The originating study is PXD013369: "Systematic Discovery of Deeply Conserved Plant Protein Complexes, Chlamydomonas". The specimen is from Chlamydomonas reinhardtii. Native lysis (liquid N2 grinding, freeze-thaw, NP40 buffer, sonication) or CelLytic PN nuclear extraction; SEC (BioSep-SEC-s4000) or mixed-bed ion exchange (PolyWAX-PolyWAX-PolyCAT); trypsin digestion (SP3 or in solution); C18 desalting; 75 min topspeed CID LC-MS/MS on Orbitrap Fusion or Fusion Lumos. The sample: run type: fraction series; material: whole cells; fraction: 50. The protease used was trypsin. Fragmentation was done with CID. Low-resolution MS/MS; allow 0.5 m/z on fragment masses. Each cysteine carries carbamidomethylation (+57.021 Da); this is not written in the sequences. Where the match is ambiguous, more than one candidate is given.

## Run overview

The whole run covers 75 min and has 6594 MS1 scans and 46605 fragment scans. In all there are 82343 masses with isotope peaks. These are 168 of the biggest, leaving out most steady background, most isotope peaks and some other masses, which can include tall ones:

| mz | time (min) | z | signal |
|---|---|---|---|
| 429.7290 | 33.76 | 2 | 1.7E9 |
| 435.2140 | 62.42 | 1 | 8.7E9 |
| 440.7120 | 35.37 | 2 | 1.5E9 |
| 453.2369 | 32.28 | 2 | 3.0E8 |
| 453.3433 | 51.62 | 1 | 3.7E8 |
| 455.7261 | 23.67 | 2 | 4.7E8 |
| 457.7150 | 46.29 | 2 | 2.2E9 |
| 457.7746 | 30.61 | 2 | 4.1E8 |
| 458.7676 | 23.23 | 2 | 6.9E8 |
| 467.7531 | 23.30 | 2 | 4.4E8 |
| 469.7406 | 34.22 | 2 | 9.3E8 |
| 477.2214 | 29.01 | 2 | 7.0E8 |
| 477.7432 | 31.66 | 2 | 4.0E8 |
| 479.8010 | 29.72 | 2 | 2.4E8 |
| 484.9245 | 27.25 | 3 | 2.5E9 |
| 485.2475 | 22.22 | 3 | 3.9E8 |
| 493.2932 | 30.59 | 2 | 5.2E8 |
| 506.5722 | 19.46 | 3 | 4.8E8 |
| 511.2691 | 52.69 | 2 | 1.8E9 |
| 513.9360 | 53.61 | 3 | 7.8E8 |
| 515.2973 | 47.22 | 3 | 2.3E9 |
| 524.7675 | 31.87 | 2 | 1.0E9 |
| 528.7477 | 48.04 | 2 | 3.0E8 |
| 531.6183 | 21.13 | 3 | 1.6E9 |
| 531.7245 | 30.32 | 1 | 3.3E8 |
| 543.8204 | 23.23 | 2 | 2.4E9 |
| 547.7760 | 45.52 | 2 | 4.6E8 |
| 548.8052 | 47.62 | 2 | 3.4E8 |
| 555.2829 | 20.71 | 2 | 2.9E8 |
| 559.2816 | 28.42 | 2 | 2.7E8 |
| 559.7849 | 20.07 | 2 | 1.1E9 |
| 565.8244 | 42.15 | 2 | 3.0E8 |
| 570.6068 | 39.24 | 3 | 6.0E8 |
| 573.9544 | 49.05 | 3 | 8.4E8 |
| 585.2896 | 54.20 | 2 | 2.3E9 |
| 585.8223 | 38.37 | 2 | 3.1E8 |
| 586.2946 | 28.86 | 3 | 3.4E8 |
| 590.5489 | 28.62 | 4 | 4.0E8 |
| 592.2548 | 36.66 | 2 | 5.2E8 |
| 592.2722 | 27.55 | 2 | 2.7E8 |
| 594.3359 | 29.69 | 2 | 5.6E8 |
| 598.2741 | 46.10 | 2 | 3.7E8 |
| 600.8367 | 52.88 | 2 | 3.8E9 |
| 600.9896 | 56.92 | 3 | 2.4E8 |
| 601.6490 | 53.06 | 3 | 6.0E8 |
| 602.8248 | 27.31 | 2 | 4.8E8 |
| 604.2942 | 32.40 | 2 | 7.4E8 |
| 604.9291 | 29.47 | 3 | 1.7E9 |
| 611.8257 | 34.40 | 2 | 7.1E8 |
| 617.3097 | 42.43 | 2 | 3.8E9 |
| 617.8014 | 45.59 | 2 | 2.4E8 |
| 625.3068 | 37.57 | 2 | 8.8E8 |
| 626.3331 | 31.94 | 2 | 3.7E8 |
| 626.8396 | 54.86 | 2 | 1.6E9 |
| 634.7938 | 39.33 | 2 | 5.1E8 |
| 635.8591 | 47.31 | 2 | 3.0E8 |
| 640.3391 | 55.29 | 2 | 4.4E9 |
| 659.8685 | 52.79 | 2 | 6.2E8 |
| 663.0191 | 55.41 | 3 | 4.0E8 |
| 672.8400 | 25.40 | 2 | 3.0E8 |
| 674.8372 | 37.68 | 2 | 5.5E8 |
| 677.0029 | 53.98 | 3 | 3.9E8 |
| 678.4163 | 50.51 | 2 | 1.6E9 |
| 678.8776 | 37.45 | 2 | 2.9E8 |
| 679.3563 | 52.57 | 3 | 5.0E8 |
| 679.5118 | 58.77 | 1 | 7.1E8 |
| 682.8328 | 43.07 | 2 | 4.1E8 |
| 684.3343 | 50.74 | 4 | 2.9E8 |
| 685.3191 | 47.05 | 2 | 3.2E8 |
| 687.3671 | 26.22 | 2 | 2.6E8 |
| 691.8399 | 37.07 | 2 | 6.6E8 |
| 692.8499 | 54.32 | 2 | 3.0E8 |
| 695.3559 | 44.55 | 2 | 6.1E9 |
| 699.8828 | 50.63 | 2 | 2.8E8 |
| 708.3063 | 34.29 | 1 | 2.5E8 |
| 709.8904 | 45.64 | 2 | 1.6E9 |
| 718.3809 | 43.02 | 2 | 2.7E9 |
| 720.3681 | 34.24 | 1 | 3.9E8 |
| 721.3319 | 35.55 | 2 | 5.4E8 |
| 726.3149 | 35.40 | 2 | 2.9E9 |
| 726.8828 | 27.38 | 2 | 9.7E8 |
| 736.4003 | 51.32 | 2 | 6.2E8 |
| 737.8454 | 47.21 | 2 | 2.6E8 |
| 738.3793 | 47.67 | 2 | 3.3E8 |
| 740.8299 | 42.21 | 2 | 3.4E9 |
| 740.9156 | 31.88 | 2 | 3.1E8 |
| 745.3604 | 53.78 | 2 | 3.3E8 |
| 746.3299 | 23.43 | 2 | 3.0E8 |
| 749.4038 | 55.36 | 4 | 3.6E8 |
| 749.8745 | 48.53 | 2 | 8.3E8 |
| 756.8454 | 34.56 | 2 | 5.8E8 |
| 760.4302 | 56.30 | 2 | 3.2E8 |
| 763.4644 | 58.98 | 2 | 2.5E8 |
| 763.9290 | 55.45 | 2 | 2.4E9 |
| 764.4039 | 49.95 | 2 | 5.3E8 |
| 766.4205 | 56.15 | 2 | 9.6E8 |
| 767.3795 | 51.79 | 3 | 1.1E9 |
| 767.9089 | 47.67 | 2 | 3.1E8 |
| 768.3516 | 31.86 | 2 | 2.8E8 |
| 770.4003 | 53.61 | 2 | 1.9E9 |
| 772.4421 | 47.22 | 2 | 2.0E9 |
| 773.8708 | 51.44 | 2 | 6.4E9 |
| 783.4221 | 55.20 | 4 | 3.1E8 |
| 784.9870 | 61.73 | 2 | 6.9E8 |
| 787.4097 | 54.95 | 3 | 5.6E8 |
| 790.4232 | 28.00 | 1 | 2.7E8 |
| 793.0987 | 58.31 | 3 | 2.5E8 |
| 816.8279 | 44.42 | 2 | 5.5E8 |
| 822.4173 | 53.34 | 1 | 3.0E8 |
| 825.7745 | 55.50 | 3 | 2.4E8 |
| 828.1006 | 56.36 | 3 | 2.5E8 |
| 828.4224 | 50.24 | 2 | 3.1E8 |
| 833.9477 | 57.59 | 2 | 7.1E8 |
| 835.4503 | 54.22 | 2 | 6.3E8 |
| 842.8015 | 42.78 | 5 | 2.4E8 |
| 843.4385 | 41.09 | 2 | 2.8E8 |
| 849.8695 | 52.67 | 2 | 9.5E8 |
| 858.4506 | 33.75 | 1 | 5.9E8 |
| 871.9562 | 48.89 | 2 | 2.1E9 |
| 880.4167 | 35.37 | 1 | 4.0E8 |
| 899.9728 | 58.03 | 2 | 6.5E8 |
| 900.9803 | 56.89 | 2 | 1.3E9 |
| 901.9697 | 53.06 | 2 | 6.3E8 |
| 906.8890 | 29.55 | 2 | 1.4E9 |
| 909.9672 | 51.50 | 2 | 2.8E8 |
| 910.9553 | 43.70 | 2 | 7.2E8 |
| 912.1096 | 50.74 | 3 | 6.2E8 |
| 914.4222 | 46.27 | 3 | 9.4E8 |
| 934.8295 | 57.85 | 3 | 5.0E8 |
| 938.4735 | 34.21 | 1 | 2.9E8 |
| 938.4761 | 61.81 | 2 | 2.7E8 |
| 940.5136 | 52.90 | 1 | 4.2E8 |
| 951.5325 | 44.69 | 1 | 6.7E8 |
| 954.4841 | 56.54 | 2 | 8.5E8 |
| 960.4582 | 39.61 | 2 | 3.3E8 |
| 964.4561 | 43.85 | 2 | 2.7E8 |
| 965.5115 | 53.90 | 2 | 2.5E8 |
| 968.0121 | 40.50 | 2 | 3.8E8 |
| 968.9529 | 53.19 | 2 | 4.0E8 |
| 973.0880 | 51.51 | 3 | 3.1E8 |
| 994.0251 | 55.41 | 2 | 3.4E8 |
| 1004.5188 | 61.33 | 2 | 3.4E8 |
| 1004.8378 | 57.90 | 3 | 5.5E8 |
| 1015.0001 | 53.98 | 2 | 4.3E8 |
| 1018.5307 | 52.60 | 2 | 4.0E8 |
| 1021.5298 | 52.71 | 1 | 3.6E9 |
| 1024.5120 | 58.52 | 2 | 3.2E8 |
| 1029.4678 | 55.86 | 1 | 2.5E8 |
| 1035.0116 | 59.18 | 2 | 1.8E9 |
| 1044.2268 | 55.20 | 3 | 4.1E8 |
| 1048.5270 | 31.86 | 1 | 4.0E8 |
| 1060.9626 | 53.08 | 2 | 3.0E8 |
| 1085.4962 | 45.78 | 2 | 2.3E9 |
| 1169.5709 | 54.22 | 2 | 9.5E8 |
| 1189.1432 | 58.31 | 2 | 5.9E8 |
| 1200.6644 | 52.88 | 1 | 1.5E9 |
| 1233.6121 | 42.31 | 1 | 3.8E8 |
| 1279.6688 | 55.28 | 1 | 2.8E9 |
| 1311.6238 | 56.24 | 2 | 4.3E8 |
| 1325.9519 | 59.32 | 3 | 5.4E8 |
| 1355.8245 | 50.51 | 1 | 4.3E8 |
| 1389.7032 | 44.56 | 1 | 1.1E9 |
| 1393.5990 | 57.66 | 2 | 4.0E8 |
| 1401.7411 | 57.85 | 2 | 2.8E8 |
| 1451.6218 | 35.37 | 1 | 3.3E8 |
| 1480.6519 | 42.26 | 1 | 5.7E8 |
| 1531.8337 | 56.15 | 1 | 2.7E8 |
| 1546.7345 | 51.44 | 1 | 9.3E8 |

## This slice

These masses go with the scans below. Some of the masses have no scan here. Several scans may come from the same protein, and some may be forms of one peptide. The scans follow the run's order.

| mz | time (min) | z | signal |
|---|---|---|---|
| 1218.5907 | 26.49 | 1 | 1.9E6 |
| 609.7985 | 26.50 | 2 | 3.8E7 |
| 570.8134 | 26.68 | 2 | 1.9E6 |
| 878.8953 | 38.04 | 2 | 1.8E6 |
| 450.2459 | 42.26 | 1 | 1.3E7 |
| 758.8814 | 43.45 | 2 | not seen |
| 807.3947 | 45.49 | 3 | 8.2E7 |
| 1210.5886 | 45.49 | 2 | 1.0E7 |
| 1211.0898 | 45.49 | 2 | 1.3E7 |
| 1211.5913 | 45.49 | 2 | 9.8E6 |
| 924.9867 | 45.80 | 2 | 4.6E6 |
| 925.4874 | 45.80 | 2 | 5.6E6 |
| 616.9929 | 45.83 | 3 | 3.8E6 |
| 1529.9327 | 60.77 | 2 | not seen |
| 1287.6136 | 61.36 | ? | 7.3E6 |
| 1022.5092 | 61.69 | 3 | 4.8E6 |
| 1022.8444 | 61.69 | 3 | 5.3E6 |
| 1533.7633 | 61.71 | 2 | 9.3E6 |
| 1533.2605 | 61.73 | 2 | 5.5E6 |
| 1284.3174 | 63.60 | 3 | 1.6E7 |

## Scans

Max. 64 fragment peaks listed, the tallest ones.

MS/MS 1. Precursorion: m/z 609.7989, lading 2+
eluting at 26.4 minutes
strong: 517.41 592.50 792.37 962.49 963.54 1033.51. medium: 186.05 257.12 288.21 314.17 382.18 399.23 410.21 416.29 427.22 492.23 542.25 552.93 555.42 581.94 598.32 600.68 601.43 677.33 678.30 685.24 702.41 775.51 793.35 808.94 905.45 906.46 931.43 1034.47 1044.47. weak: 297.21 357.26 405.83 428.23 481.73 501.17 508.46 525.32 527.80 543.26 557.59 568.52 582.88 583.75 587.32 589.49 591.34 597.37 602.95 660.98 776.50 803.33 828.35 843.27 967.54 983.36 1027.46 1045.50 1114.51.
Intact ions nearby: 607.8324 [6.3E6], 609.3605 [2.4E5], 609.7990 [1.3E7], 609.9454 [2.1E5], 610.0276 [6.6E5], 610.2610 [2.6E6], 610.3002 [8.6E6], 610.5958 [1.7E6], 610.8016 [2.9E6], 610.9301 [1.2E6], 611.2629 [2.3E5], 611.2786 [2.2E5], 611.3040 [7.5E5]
Fragment ions: y2 at 288.21; y3 at 416.29; y5 at 677.33; y6 at 792.37; y7 at 905.45; y8 at 962.49; y8^2 at 481.73; y9 at 1033.51; y10^2 at 552.93; b2 at 186.05; b3 at 257.12; b4 at 314.17; b5 at 427.22; b6 at 542.25; b7 at 702.41; b8 at 803.33; b9 at 931.43; b10 at 1044.47; b4-NH3 at 297.21; b5-NH3 at 410.21; b6-NH3 at 525.32; b7-NH3 at 685.24; b10-NH3 at 1027.46; y3-NH3 or a5 at 399.23; y4 or y9^2 at 517.41; p-H2O^2 at 600.68; b5 iso1 at 428.23; b6 iso1 at 543.26; y5 iso1 at 678.30; y6 iso1 at 793.35; y7 iso1 at 906.46; y8 iso1 at 963.54; y9 iso1 at 1034.47; b10 iso1 at 1045.50
Suggested sequence: NAAGLDCTQLR (confidence 99%)
Source protein: LysM domain-containing protein (CHLRE_03g175351v5, A0A2K3DXD5)

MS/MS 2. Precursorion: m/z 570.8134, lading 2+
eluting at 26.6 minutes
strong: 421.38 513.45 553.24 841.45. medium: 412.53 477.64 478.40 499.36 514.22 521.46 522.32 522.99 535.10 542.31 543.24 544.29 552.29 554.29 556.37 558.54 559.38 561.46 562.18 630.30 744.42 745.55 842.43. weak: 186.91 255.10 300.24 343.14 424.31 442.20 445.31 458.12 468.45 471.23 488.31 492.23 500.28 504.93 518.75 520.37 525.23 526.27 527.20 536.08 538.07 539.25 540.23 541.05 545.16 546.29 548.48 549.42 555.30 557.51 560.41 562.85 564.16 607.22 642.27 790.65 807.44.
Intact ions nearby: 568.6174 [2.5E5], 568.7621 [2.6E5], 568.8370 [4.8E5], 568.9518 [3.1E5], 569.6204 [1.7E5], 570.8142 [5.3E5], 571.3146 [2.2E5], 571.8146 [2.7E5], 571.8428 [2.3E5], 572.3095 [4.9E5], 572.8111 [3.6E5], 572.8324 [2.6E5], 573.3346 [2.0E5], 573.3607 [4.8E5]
Fragment ions: y4 at 499.36; y5 at 630.30; y6 at 744.42; y7 at 841.45; y7^2 at 421.38; y8^2 at 477.64; y9^2 at 513.45; b3 at 300.24; b6 at 642.27; p-H2O^2 at 561.46; y4 iso1 at 500.28; y7 iso1 at 842.43
Suggested sequence: DALPNMPVKR (confidence 99%)
Source protein: Large ribosomal subunit protein uL14c (rpl14, P11094)

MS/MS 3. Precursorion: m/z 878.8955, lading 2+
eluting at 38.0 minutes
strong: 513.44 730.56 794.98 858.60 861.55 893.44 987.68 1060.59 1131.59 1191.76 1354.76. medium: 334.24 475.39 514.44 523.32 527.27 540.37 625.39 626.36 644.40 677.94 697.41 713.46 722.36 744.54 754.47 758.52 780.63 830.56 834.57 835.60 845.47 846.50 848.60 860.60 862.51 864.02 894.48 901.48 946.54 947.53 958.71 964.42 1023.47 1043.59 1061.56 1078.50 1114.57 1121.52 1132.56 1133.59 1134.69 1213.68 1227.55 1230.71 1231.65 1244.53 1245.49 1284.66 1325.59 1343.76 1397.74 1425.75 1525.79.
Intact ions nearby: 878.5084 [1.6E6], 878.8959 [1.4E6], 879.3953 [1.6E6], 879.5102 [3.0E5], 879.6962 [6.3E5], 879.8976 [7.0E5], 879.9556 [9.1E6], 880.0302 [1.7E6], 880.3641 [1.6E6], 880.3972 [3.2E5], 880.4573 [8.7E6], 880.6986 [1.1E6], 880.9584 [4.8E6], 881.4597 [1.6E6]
Fragment ions: no ion series assigned
Suggested sequence: no confident match

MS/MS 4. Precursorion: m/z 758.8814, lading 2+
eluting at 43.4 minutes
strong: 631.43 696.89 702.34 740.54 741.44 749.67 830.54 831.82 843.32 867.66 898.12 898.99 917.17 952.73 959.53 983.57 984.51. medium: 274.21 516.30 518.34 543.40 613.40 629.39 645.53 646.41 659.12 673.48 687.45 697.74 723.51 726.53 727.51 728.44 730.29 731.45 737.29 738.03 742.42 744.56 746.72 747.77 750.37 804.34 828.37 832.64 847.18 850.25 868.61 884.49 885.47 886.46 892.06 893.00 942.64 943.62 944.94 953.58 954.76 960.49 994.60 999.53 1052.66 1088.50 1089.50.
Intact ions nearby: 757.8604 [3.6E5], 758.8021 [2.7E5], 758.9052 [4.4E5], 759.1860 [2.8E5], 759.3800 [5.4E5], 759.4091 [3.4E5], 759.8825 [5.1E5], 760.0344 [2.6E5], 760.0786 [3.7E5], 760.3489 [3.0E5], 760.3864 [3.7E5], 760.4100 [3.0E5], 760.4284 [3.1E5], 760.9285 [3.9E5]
Fragment ions: y2 at 274.21; y4 at 518.34; y5 at 631.43; y6 at 702.34; y8 at 830.54; y9 at 959.53; y10 at 1088.50; b6 at 687.45; b9 at 886.46; b10 at 999.53; y5-H2O at 613.40; p-H2O^2 at 749.67; y9 iso1 at 960.49; y10 iso1 at 1089.50
Suggested sequence: VESLEEAGALEDVR (confidence 99%)
Source protein: Uncharacterized protein (CHLRE_05g242858v5, A0A2K3DSE3)

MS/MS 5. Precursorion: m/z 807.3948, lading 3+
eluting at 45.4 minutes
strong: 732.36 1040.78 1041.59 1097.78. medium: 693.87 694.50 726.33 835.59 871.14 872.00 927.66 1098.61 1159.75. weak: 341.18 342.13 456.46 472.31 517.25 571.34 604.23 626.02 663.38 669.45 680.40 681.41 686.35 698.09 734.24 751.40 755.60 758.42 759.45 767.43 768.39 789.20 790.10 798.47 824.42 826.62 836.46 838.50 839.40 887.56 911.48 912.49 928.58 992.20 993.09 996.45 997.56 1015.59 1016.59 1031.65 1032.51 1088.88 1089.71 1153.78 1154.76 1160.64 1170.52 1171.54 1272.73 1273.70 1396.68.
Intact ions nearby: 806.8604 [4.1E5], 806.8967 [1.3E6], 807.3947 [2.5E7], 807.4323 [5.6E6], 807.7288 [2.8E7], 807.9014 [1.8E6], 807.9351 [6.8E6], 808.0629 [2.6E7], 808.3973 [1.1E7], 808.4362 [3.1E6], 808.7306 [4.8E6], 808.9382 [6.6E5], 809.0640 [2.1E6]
Fragment ions: y6 at 767.43; y7 at 824.42; y11^2 at 626.02; y13^2 at 698.09; y15^2 at 835.59; y16^2 at 871.14; y17^2 at 927.66; y18^2 at 992.20; y19^2 at 1040.78; y20^2 at 1097.78; y20^3 at 732.36; b3 at 341.18; b6 at 680.40; b7 at 751.40; b11 at 1170.52; b13 at 1396.68; y19-H2O^2 at 1031.65; b15-H2O^2 at 790.10; b6 iso1 at 681.41; y6 iso1 at 768.39; b11 iso1 at 1171.54
Suggested sequence: LLNPELACDGSPEISGPVCVHR (confidence 99%)
Source protein: LysM domain-containing protein (CHLRE_03g175351v5, A0A2K3DXD5)

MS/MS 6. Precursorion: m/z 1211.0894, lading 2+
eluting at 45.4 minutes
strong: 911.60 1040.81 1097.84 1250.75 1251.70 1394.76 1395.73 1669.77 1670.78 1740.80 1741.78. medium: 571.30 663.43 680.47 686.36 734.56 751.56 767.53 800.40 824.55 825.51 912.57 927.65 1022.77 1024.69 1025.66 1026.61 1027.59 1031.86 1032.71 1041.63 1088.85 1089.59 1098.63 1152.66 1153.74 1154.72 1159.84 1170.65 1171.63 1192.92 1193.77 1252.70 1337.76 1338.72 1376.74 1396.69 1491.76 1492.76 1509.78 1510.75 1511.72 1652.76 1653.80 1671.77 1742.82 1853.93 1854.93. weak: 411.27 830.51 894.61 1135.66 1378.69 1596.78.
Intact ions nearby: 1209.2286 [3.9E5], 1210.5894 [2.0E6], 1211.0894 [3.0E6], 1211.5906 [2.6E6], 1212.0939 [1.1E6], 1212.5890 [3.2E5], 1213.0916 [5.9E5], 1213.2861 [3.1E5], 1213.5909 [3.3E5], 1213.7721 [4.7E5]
Fragment ions: y3 at 411.27; y4 at 571.30; y6 at 767.53; y7 at 824.55; y9 at 1024.69; y10 at 1153.74; y11 at 1250.75; y12 at 1337.76; y13 at 1394.76; y15 at 1669.77; y16 at 1740.80; y17 at 1853.93; y17^2 at 927.65; y19^2 at 1040.81; y20^2 at 1097.84; b6 at 680.47; b7 at 751.56; b9 at 1026.61; b11 at 1170.65; b15 at 1596.78; y10-H2O at 1135.66; y13-H2O at 1376.74; y15-NH3 at 1652.76; b6-NH3 at 663.43; b7-NH3 at 734.56; b11-H2O at 1152.66; b13-H2O at 1378.69; b8 or y8 at 911.60; y14 or b14 at 1509.78; y7 iso1 at 825.51; y9 iso1 at 1025.66; b9 iso1 at 1027.59; y10 iso1 at 1154.72; b11 iso1 at 1171.63; y11 iso1 at 1251.70; y12 iso1 at 1338.72; y13 iso1 at 1395.73; y15 iso1 at 1670.78; y16 iso1 at 1741.78; y17 iso1 at 1854.93
Suggested sequence: LLNPELACDGSPEISGPVCVHR picked at isotope +1 (confidence 99%)
Source protein: LysM domain-containing protein (CHLRE_03g175351v5, A0A2K3DXD5)

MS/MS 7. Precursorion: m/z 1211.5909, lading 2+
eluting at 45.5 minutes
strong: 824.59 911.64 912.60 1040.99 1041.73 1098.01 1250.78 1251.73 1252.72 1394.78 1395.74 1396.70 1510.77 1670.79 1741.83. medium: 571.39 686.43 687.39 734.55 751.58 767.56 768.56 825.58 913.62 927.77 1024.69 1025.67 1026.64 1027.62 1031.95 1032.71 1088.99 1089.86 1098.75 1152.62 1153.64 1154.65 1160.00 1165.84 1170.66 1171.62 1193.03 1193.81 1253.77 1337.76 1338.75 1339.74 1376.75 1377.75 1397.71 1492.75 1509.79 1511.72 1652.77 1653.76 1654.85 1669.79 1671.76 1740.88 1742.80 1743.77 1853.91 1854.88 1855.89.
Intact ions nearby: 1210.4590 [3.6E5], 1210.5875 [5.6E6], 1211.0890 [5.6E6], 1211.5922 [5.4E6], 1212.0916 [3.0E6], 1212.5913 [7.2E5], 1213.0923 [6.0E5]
Fragment ions: y4 at 571.39; y6 at 767.56; y7 at 824.59; y8 at 911.64; y9 at 1024.69; y11 at 1250.78; y12 at 1337.76; y13 at 1394.78; y14 at 1509.79; y15 at 1669.79; y16 at 1740.88; y17 at 1853.91; y17^2 at 927.77; y20^2 at 1098.01; b9 at 1027.62; b14 at 1510.77; b16 at 1654.85; y13-H2O at 1376.75; y13-NH3 at 1377.75; y15-NH3 at 1652.77; b7-H2O at 734.55; y10 or b11-H2O at 1153.64; b11-NH3 or y21^2 at 1154.65; b14-H2O or y14-NH3 at 1492.75; y7 iso1 at 825.58; y9 iso1 at 1025.67; y12 iso1 at 1338.75; b14 iso1 at 1511.72; y15-NH3 iso1 at 1653.76
Suggested sequence: LLN(deam)PELACDGSPEISGPVCVHR picked at isotope +1 (confidence 75%); or LLNPELACDGSPEISGPVCVHR picked at isotope +2 (confidence 15%)
The extra dalton could be deamidation or an isotope peak.
Source protein: LysM domain-containing protein (CHLRE_03g175351v5, A0A2K3DXD5)

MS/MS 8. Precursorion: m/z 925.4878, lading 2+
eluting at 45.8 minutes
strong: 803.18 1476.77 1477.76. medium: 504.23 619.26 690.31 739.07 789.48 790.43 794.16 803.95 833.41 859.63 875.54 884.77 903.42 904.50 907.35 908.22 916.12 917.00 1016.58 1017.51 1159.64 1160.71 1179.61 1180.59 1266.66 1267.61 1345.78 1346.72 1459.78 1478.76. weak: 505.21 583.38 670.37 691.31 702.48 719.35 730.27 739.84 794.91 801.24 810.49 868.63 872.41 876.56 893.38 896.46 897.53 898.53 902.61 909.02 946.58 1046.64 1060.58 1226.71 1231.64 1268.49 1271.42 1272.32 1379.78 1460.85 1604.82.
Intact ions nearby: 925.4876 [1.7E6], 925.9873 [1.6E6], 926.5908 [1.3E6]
Fragment ions: y5 at 504.23; y6 at 619.26; y7 at 690.31; y8 at 789.48; y9 at 903.42; y10 at 1016.58; y11 at 1179.61; y12 at 1266.66; y13 at 1379.78; y14 at 1476.77; y14^2 at 739.07; y15 at 1604.82; y15^2 at 803.18; y16^2 at 859.63; b5 at 583.38; b6 at 670.37; b7 at 833.41; b8 at 946.58; b9 at 1060.58; b10 at 1159.64; b12 at 1345.78; b13 at 1459.78; p-H2O^2 at 916.12; y5 iso1 at 505.21; y7 iso1 at 691.31; y9 iso1 at 904.50; y10 iso1 at 1017.51; b10 iso1 at 1160.71; y11 iso1 at 1180.59; y12 iso1 at 1267.61; b12 iso1 at 1346.72; b13 iso1 at 1460.85; y14 iso1 at 1477.76
Suggested sequence: MIKPLSYLNVADNSGAR picked at isotope +1 (confidence 99%)
Source protein: Large ribosomal subunit protein uL14c (rpl14, P11094)

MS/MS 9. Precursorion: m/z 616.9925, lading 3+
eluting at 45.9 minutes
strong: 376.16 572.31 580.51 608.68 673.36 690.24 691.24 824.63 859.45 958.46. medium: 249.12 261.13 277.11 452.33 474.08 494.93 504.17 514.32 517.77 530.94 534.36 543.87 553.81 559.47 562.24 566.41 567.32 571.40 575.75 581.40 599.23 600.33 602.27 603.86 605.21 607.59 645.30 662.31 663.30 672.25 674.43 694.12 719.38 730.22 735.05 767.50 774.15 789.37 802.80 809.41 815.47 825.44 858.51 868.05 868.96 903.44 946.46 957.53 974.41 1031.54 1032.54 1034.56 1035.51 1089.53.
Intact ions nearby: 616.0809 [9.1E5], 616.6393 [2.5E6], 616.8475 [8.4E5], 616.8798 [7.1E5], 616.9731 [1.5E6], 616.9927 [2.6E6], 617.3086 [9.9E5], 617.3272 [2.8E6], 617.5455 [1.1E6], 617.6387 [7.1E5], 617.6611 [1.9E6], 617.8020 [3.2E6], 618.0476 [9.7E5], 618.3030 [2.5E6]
Fragment ions: y5 at 504.17; y7 at 690.24; y8 at 789.37; y9 at 903.44; y16^2 at 859.45; b8 at 946.46; b8^2 at 474.08; b9^2 at 530.94; b10^2 at 580.51; b12^2 at 673.36; b14^2 at 774.15; y6-NH3 at 602.27; b5-NH3 at 566.41; b7-H2O at 815.47; y9^2 or b4-H2O at 452.33; b15^2 or y15^2 at 802.80; b5-NH3 iso1 at 567.32; y7 iso1 at 691.24
Suggested sequence: MIKPLSYLNVADNSGAR (confidence 99%)
Source protein: Large ribosomal subunit protein uL14c (rpl14, P11094)

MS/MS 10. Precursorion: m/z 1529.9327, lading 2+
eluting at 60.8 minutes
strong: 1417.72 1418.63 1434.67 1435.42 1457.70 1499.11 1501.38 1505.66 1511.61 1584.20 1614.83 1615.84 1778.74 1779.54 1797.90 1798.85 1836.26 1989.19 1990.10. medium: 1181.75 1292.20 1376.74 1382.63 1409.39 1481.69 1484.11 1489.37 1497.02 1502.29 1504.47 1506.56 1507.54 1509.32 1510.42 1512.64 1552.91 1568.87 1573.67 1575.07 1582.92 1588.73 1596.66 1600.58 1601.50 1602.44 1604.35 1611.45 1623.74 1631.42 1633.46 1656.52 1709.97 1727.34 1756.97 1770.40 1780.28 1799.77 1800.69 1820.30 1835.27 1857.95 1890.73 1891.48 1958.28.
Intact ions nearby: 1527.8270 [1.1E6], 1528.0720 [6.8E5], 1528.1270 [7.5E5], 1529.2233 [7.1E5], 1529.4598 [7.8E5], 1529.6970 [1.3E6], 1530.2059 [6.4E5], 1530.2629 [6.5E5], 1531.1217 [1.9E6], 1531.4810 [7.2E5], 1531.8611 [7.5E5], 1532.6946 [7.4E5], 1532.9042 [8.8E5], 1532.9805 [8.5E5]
Fragment ions: no ion series assigned
Suggested sequence: no confident match

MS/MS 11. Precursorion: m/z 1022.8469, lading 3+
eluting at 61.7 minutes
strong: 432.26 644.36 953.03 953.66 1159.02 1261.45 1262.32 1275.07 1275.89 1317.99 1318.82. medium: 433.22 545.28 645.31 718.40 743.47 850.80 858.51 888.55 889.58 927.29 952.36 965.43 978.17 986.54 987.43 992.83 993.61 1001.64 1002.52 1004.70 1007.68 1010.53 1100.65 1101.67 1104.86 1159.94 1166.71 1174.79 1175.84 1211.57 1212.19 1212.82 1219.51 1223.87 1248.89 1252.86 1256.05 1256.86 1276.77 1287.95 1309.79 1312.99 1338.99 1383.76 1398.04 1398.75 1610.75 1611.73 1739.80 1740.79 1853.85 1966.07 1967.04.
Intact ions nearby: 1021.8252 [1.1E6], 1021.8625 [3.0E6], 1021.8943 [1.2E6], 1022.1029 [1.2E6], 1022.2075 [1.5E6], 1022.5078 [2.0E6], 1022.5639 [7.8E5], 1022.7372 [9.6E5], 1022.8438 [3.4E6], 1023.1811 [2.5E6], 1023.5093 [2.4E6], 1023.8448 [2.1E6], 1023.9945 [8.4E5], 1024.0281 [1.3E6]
Fragment ions: y3 at 432.26; y4 at 545.28; y5 at 644.36; y6 at 743.47; y7 at 858.51; y8 at 986.54; y9 at 1100.65; y20^2 at 1174.79; y21^2 at 1256.05; y22^2 at 1312.99; b6 at 718.40; b8 at 888.55; b11 at 1219.51; b14 at 1610.75; b15 at 1739.80; b16^2 at 927.29; b17 at 1966.07; b19^2 at 1104.86; b21^2 at 1211.57; b22^2 at 1261.45; b23^2 at 1317.99; b24^2 at 1398.04; y3 iso1 at 433.22; y5 iso1 at 645.31; b8 iso1 at 889.58; y9 iso1 at 1101.67; b14 iso1 at 1611.73; b15 iso1 at 1740.79; b17 iso1 at 1967.04
Suggested sequence: DVVQLYGLDSEYDLELLNQDVVICPR picked at isotope +1 (confidence 90%)
Source protein: LysM domain-containing protein (CHLRE_03g175351v5, A0A2K3DXD5)

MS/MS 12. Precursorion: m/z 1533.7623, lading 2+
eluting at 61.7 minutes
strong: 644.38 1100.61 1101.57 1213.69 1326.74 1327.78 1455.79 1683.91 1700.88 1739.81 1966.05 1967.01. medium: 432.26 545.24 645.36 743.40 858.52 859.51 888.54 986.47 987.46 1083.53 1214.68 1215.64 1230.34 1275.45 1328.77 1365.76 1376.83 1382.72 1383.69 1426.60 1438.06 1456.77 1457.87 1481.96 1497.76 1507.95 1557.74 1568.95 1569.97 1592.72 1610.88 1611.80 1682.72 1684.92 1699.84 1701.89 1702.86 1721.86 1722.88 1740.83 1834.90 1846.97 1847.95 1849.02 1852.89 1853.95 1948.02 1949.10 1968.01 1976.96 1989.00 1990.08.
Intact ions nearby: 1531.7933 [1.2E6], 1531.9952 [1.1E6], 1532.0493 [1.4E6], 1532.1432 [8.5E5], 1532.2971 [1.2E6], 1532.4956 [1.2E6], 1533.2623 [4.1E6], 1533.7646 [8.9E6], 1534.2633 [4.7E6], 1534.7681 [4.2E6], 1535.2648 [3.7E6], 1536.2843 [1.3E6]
Fragment ions: y3 at 432.26; y4 at 545.24; y5 at 644.38; y6 at 743.40; y7 at 858.52; y9 at 1100.61; y10 at 1213.69; y11 at 1326.74; y12 at 1455.79; y13 at 1568.95; y14 at 1683.91; y15 at 1846.97; y23^2 at 1376.83; b8 at 888.54; b12 at 1382.72; b13 at 1497.76; b14 at 1610.88; b15 at 1739.81; b16 at 1852.89; b17 at 1966.05; y9-NH3 at 1083.53; b12-NH3 at 1365.76; b14-H2O at 1592.72; b15-H2O at 1721.86; b15-NH3 at 1722.88; b16-H2O at 1834.90; b17-H2O at 1948.02; y8 or b9-NH3 at 986.47; y5 iso1 at 645.36; y7 iso1 at 859.51; y9 iso1 at 1101.57; y10 iso1 at 1214.68; y11 iso1 at 1327.78; b12 iso1 at 1383.69; y12 iso1 at 1456.77; y13 iso1 at 1569.97; b14 iso1 at 1611.80; y14 iso1 at 1684.92; b15 iso1 at 1740.83; y15 iso1 at 1847.95; b16 iso1 at 1853.95; b17-H2O iso1 at 1949.10; b17 iso1 at 1967.01
Suggested sequence: DVVQLYGLDSEYDLELLNQDVVICPR picked at isotope +1 (confidence 99%)
Source protein: LysM domain-containing protein (CHLRE_03g175351v5, A0A2K3DXD5)

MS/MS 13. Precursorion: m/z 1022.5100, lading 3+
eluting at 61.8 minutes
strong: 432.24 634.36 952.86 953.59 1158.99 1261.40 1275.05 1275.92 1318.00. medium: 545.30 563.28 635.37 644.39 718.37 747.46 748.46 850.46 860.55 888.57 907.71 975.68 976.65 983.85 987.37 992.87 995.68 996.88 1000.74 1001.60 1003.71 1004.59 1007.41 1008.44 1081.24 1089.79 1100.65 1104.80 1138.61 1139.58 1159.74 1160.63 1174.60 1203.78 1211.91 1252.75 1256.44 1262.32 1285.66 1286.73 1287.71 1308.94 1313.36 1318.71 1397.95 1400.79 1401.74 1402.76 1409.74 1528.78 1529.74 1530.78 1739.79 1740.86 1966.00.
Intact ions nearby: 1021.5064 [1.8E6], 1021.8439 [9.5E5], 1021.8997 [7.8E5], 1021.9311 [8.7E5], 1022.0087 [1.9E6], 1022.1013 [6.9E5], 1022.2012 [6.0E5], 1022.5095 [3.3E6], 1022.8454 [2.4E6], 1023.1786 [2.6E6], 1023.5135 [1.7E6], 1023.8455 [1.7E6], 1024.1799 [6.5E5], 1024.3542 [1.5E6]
Fragment ions: y3 at 432.24; y4 at 545.30; y5 at 644.39; y9 at 1100.65; y18^2 at 1089.79; y20^2 at 1174.60; y21^2 at 1256.44; b6 at 718.37; b8 at 888.57; b9 at 1003.71; b15 at 1739.79; b17 at 1966.00; b17^2 at 983.85; b19^2 at 1104.80; b21^2 at 1211.91; b22^2 at 1261.40; b23^2 at 1318.00; b24^2 at 1397.95; a7 at 747.46; a8 at 860.55; b15 iso1 at 1740.86
Suggested sequence: DVVQLYGLDSEYDLELLNQDVVICPR (confidence 90%)
Source protein: LysM domain-containing protein (CHLRE_03g175351v5, A0A2K3DXD5)

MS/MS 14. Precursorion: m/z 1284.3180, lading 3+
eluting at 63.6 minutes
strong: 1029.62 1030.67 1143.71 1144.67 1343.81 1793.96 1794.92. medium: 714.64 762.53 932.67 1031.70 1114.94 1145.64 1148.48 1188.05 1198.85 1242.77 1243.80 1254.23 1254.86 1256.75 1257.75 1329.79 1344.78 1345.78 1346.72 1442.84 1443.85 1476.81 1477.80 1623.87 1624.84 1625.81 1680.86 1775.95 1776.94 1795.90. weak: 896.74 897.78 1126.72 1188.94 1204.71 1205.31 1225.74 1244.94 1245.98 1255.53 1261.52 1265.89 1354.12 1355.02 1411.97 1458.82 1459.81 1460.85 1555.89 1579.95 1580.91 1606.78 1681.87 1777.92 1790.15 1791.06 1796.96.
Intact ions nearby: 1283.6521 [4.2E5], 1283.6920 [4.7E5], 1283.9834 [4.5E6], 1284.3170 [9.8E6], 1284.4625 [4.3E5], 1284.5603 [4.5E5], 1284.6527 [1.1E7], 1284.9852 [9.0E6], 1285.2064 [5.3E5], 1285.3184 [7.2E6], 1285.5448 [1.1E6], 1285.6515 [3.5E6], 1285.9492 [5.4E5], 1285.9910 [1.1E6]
Fragment ions: y7 at 762.53; y9 at 932.67; y10 at 1029.62; y12 at 1256.75; y13 at 1343.81; y14 at 1442.84; y15 at 1555.89; y23^2 at 1188.05; y24^2 at 1261.52; b11 at 1242.77; b12 at 1329.79; b13 at 1476.81; b14 at 1623.87; b15 at 1680.86; b16 at 1793.96; b22^2 at 1204.71; b23^2 at 1254.23; b34^2 at 1790.15; b11-NH3 at 1225.74; b13-H2O at 1458.82; b16-H2O at 1775.95; b10 or y11 at 1143.71; y10 iso1 at 1030.67; b11 iso1 at 1243.80; y12 iso1 at 1257.75; y13 iso1 at 1344.78; y14 iso1 at 1443.85; b13 iso1 at 1477.80; b14 iso1 at 1624.84; b15 iso1 at 1681.87; b16 iso1 at 1794.92
Suggested sequence: LIQAQSCENVVSFFGLPSVAFLVSINPGLDCSGAPR picked at isotope +1 (confidence 80%); or LIQAQSCENVVSFFGLPSVAFLVSIN(deam)PGLDCSGAPR (confidence 5%)
The extra dalton could be deamidation or an isotope peak.
Source protein: LysM domain-containing protein (CHLRE_03g175351v5, A0A2K3DXD5)

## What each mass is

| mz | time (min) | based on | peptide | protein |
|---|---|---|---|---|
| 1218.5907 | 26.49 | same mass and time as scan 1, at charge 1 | NAAGLDCTQLR | LysM domain-containing protein (A0A2K3DXD5) |
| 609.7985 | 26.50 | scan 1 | NAAGLDCTQLR | LysM domain-containing protein (A0A2K3DXD5) |
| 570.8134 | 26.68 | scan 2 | DALPNMPVKR | rpl14 |
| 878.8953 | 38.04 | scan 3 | unlabelled | - |
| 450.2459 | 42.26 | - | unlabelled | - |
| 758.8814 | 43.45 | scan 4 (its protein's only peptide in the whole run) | VESLEEAGALEDVR | Uncharacterized protein (A0A2K3DSE3) (rests on one peptide) |
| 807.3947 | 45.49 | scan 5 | LLNPELACDGSPEISGPVCVHR | LysM domain-containing protein (A0A2K3DXD5) |
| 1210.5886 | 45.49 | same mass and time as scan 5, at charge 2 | LLNPELACDGSPEISGPVCVHR | LysM domain-containing protein (A0A2K3DXD5) |
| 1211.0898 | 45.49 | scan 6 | LLNPELACDGSPEISGPVCVHR picked at isotope +1 | LysM domain-containing protein (A0A2K3DXD5) |
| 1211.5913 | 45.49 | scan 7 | LLN(deam)PELACDGSPEISGPVCVHR picked at isotope +1 (uncertain) | LysM domain-containing protein (A0A2K3DXD5) |
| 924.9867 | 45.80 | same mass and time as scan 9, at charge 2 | MIKPLSYLNVADNSGAR | rpl14 |
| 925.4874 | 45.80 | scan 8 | MIKPLSYLNVADNSGAR picked at isotope +1 | rpl14 |
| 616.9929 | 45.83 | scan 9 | MIKPLSYLNVADNSGAR | rpl14 |
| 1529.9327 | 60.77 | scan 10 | unlabelled | - |
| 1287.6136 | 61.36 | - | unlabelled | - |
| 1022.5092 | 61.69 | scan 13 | DVVQLYGLDSEYDLELLNQDVVICPR | LysM domain-containing protein (A0A2K3DXD5) |
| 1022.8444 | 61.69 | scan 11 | DVVQLYGLDSEYDLELLNQDVVICPR picked at isotope +1 | LysM domain-containing protein (A0A2K3DXD5) |
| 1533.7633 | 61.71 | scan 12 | DVVQLYGLDSEYDLELLNQDVVICPR picked at isotope +1 | LysM domain-containing protein (A0A2K3DXD5) |
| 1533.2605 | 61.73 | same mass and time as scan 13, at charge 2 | DVVQLYGLDSEYDLELLNQDVVICPR | LysM domain-containing protein (A0A2K3DXD5) |
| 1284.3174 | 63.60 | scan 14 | LIQAQSCENVVSFFGLPSVAFLVSINPGLDCSGAPR picked at isotope +1 (uncertain) | LysM domain-containing protein (A0A2K3DXD5) |

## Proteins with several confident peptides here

- Scans 1, 5, 6, 7, 11, 12, 13 and 14: 4 peptides of LysM domain-containing protein (CHLRE_03g175351v5, A0A2K3DXD5). These scans cover residues 61-82, 215-250, 389-414 and 465-475 of its 485 residues.
- Scans 2, 8 and 9: 2 peptides of Large ribosomal subunit protein uL14c (rpl14, P11094). These scans cover residues 1-17 and 45-54 of its 122 residues.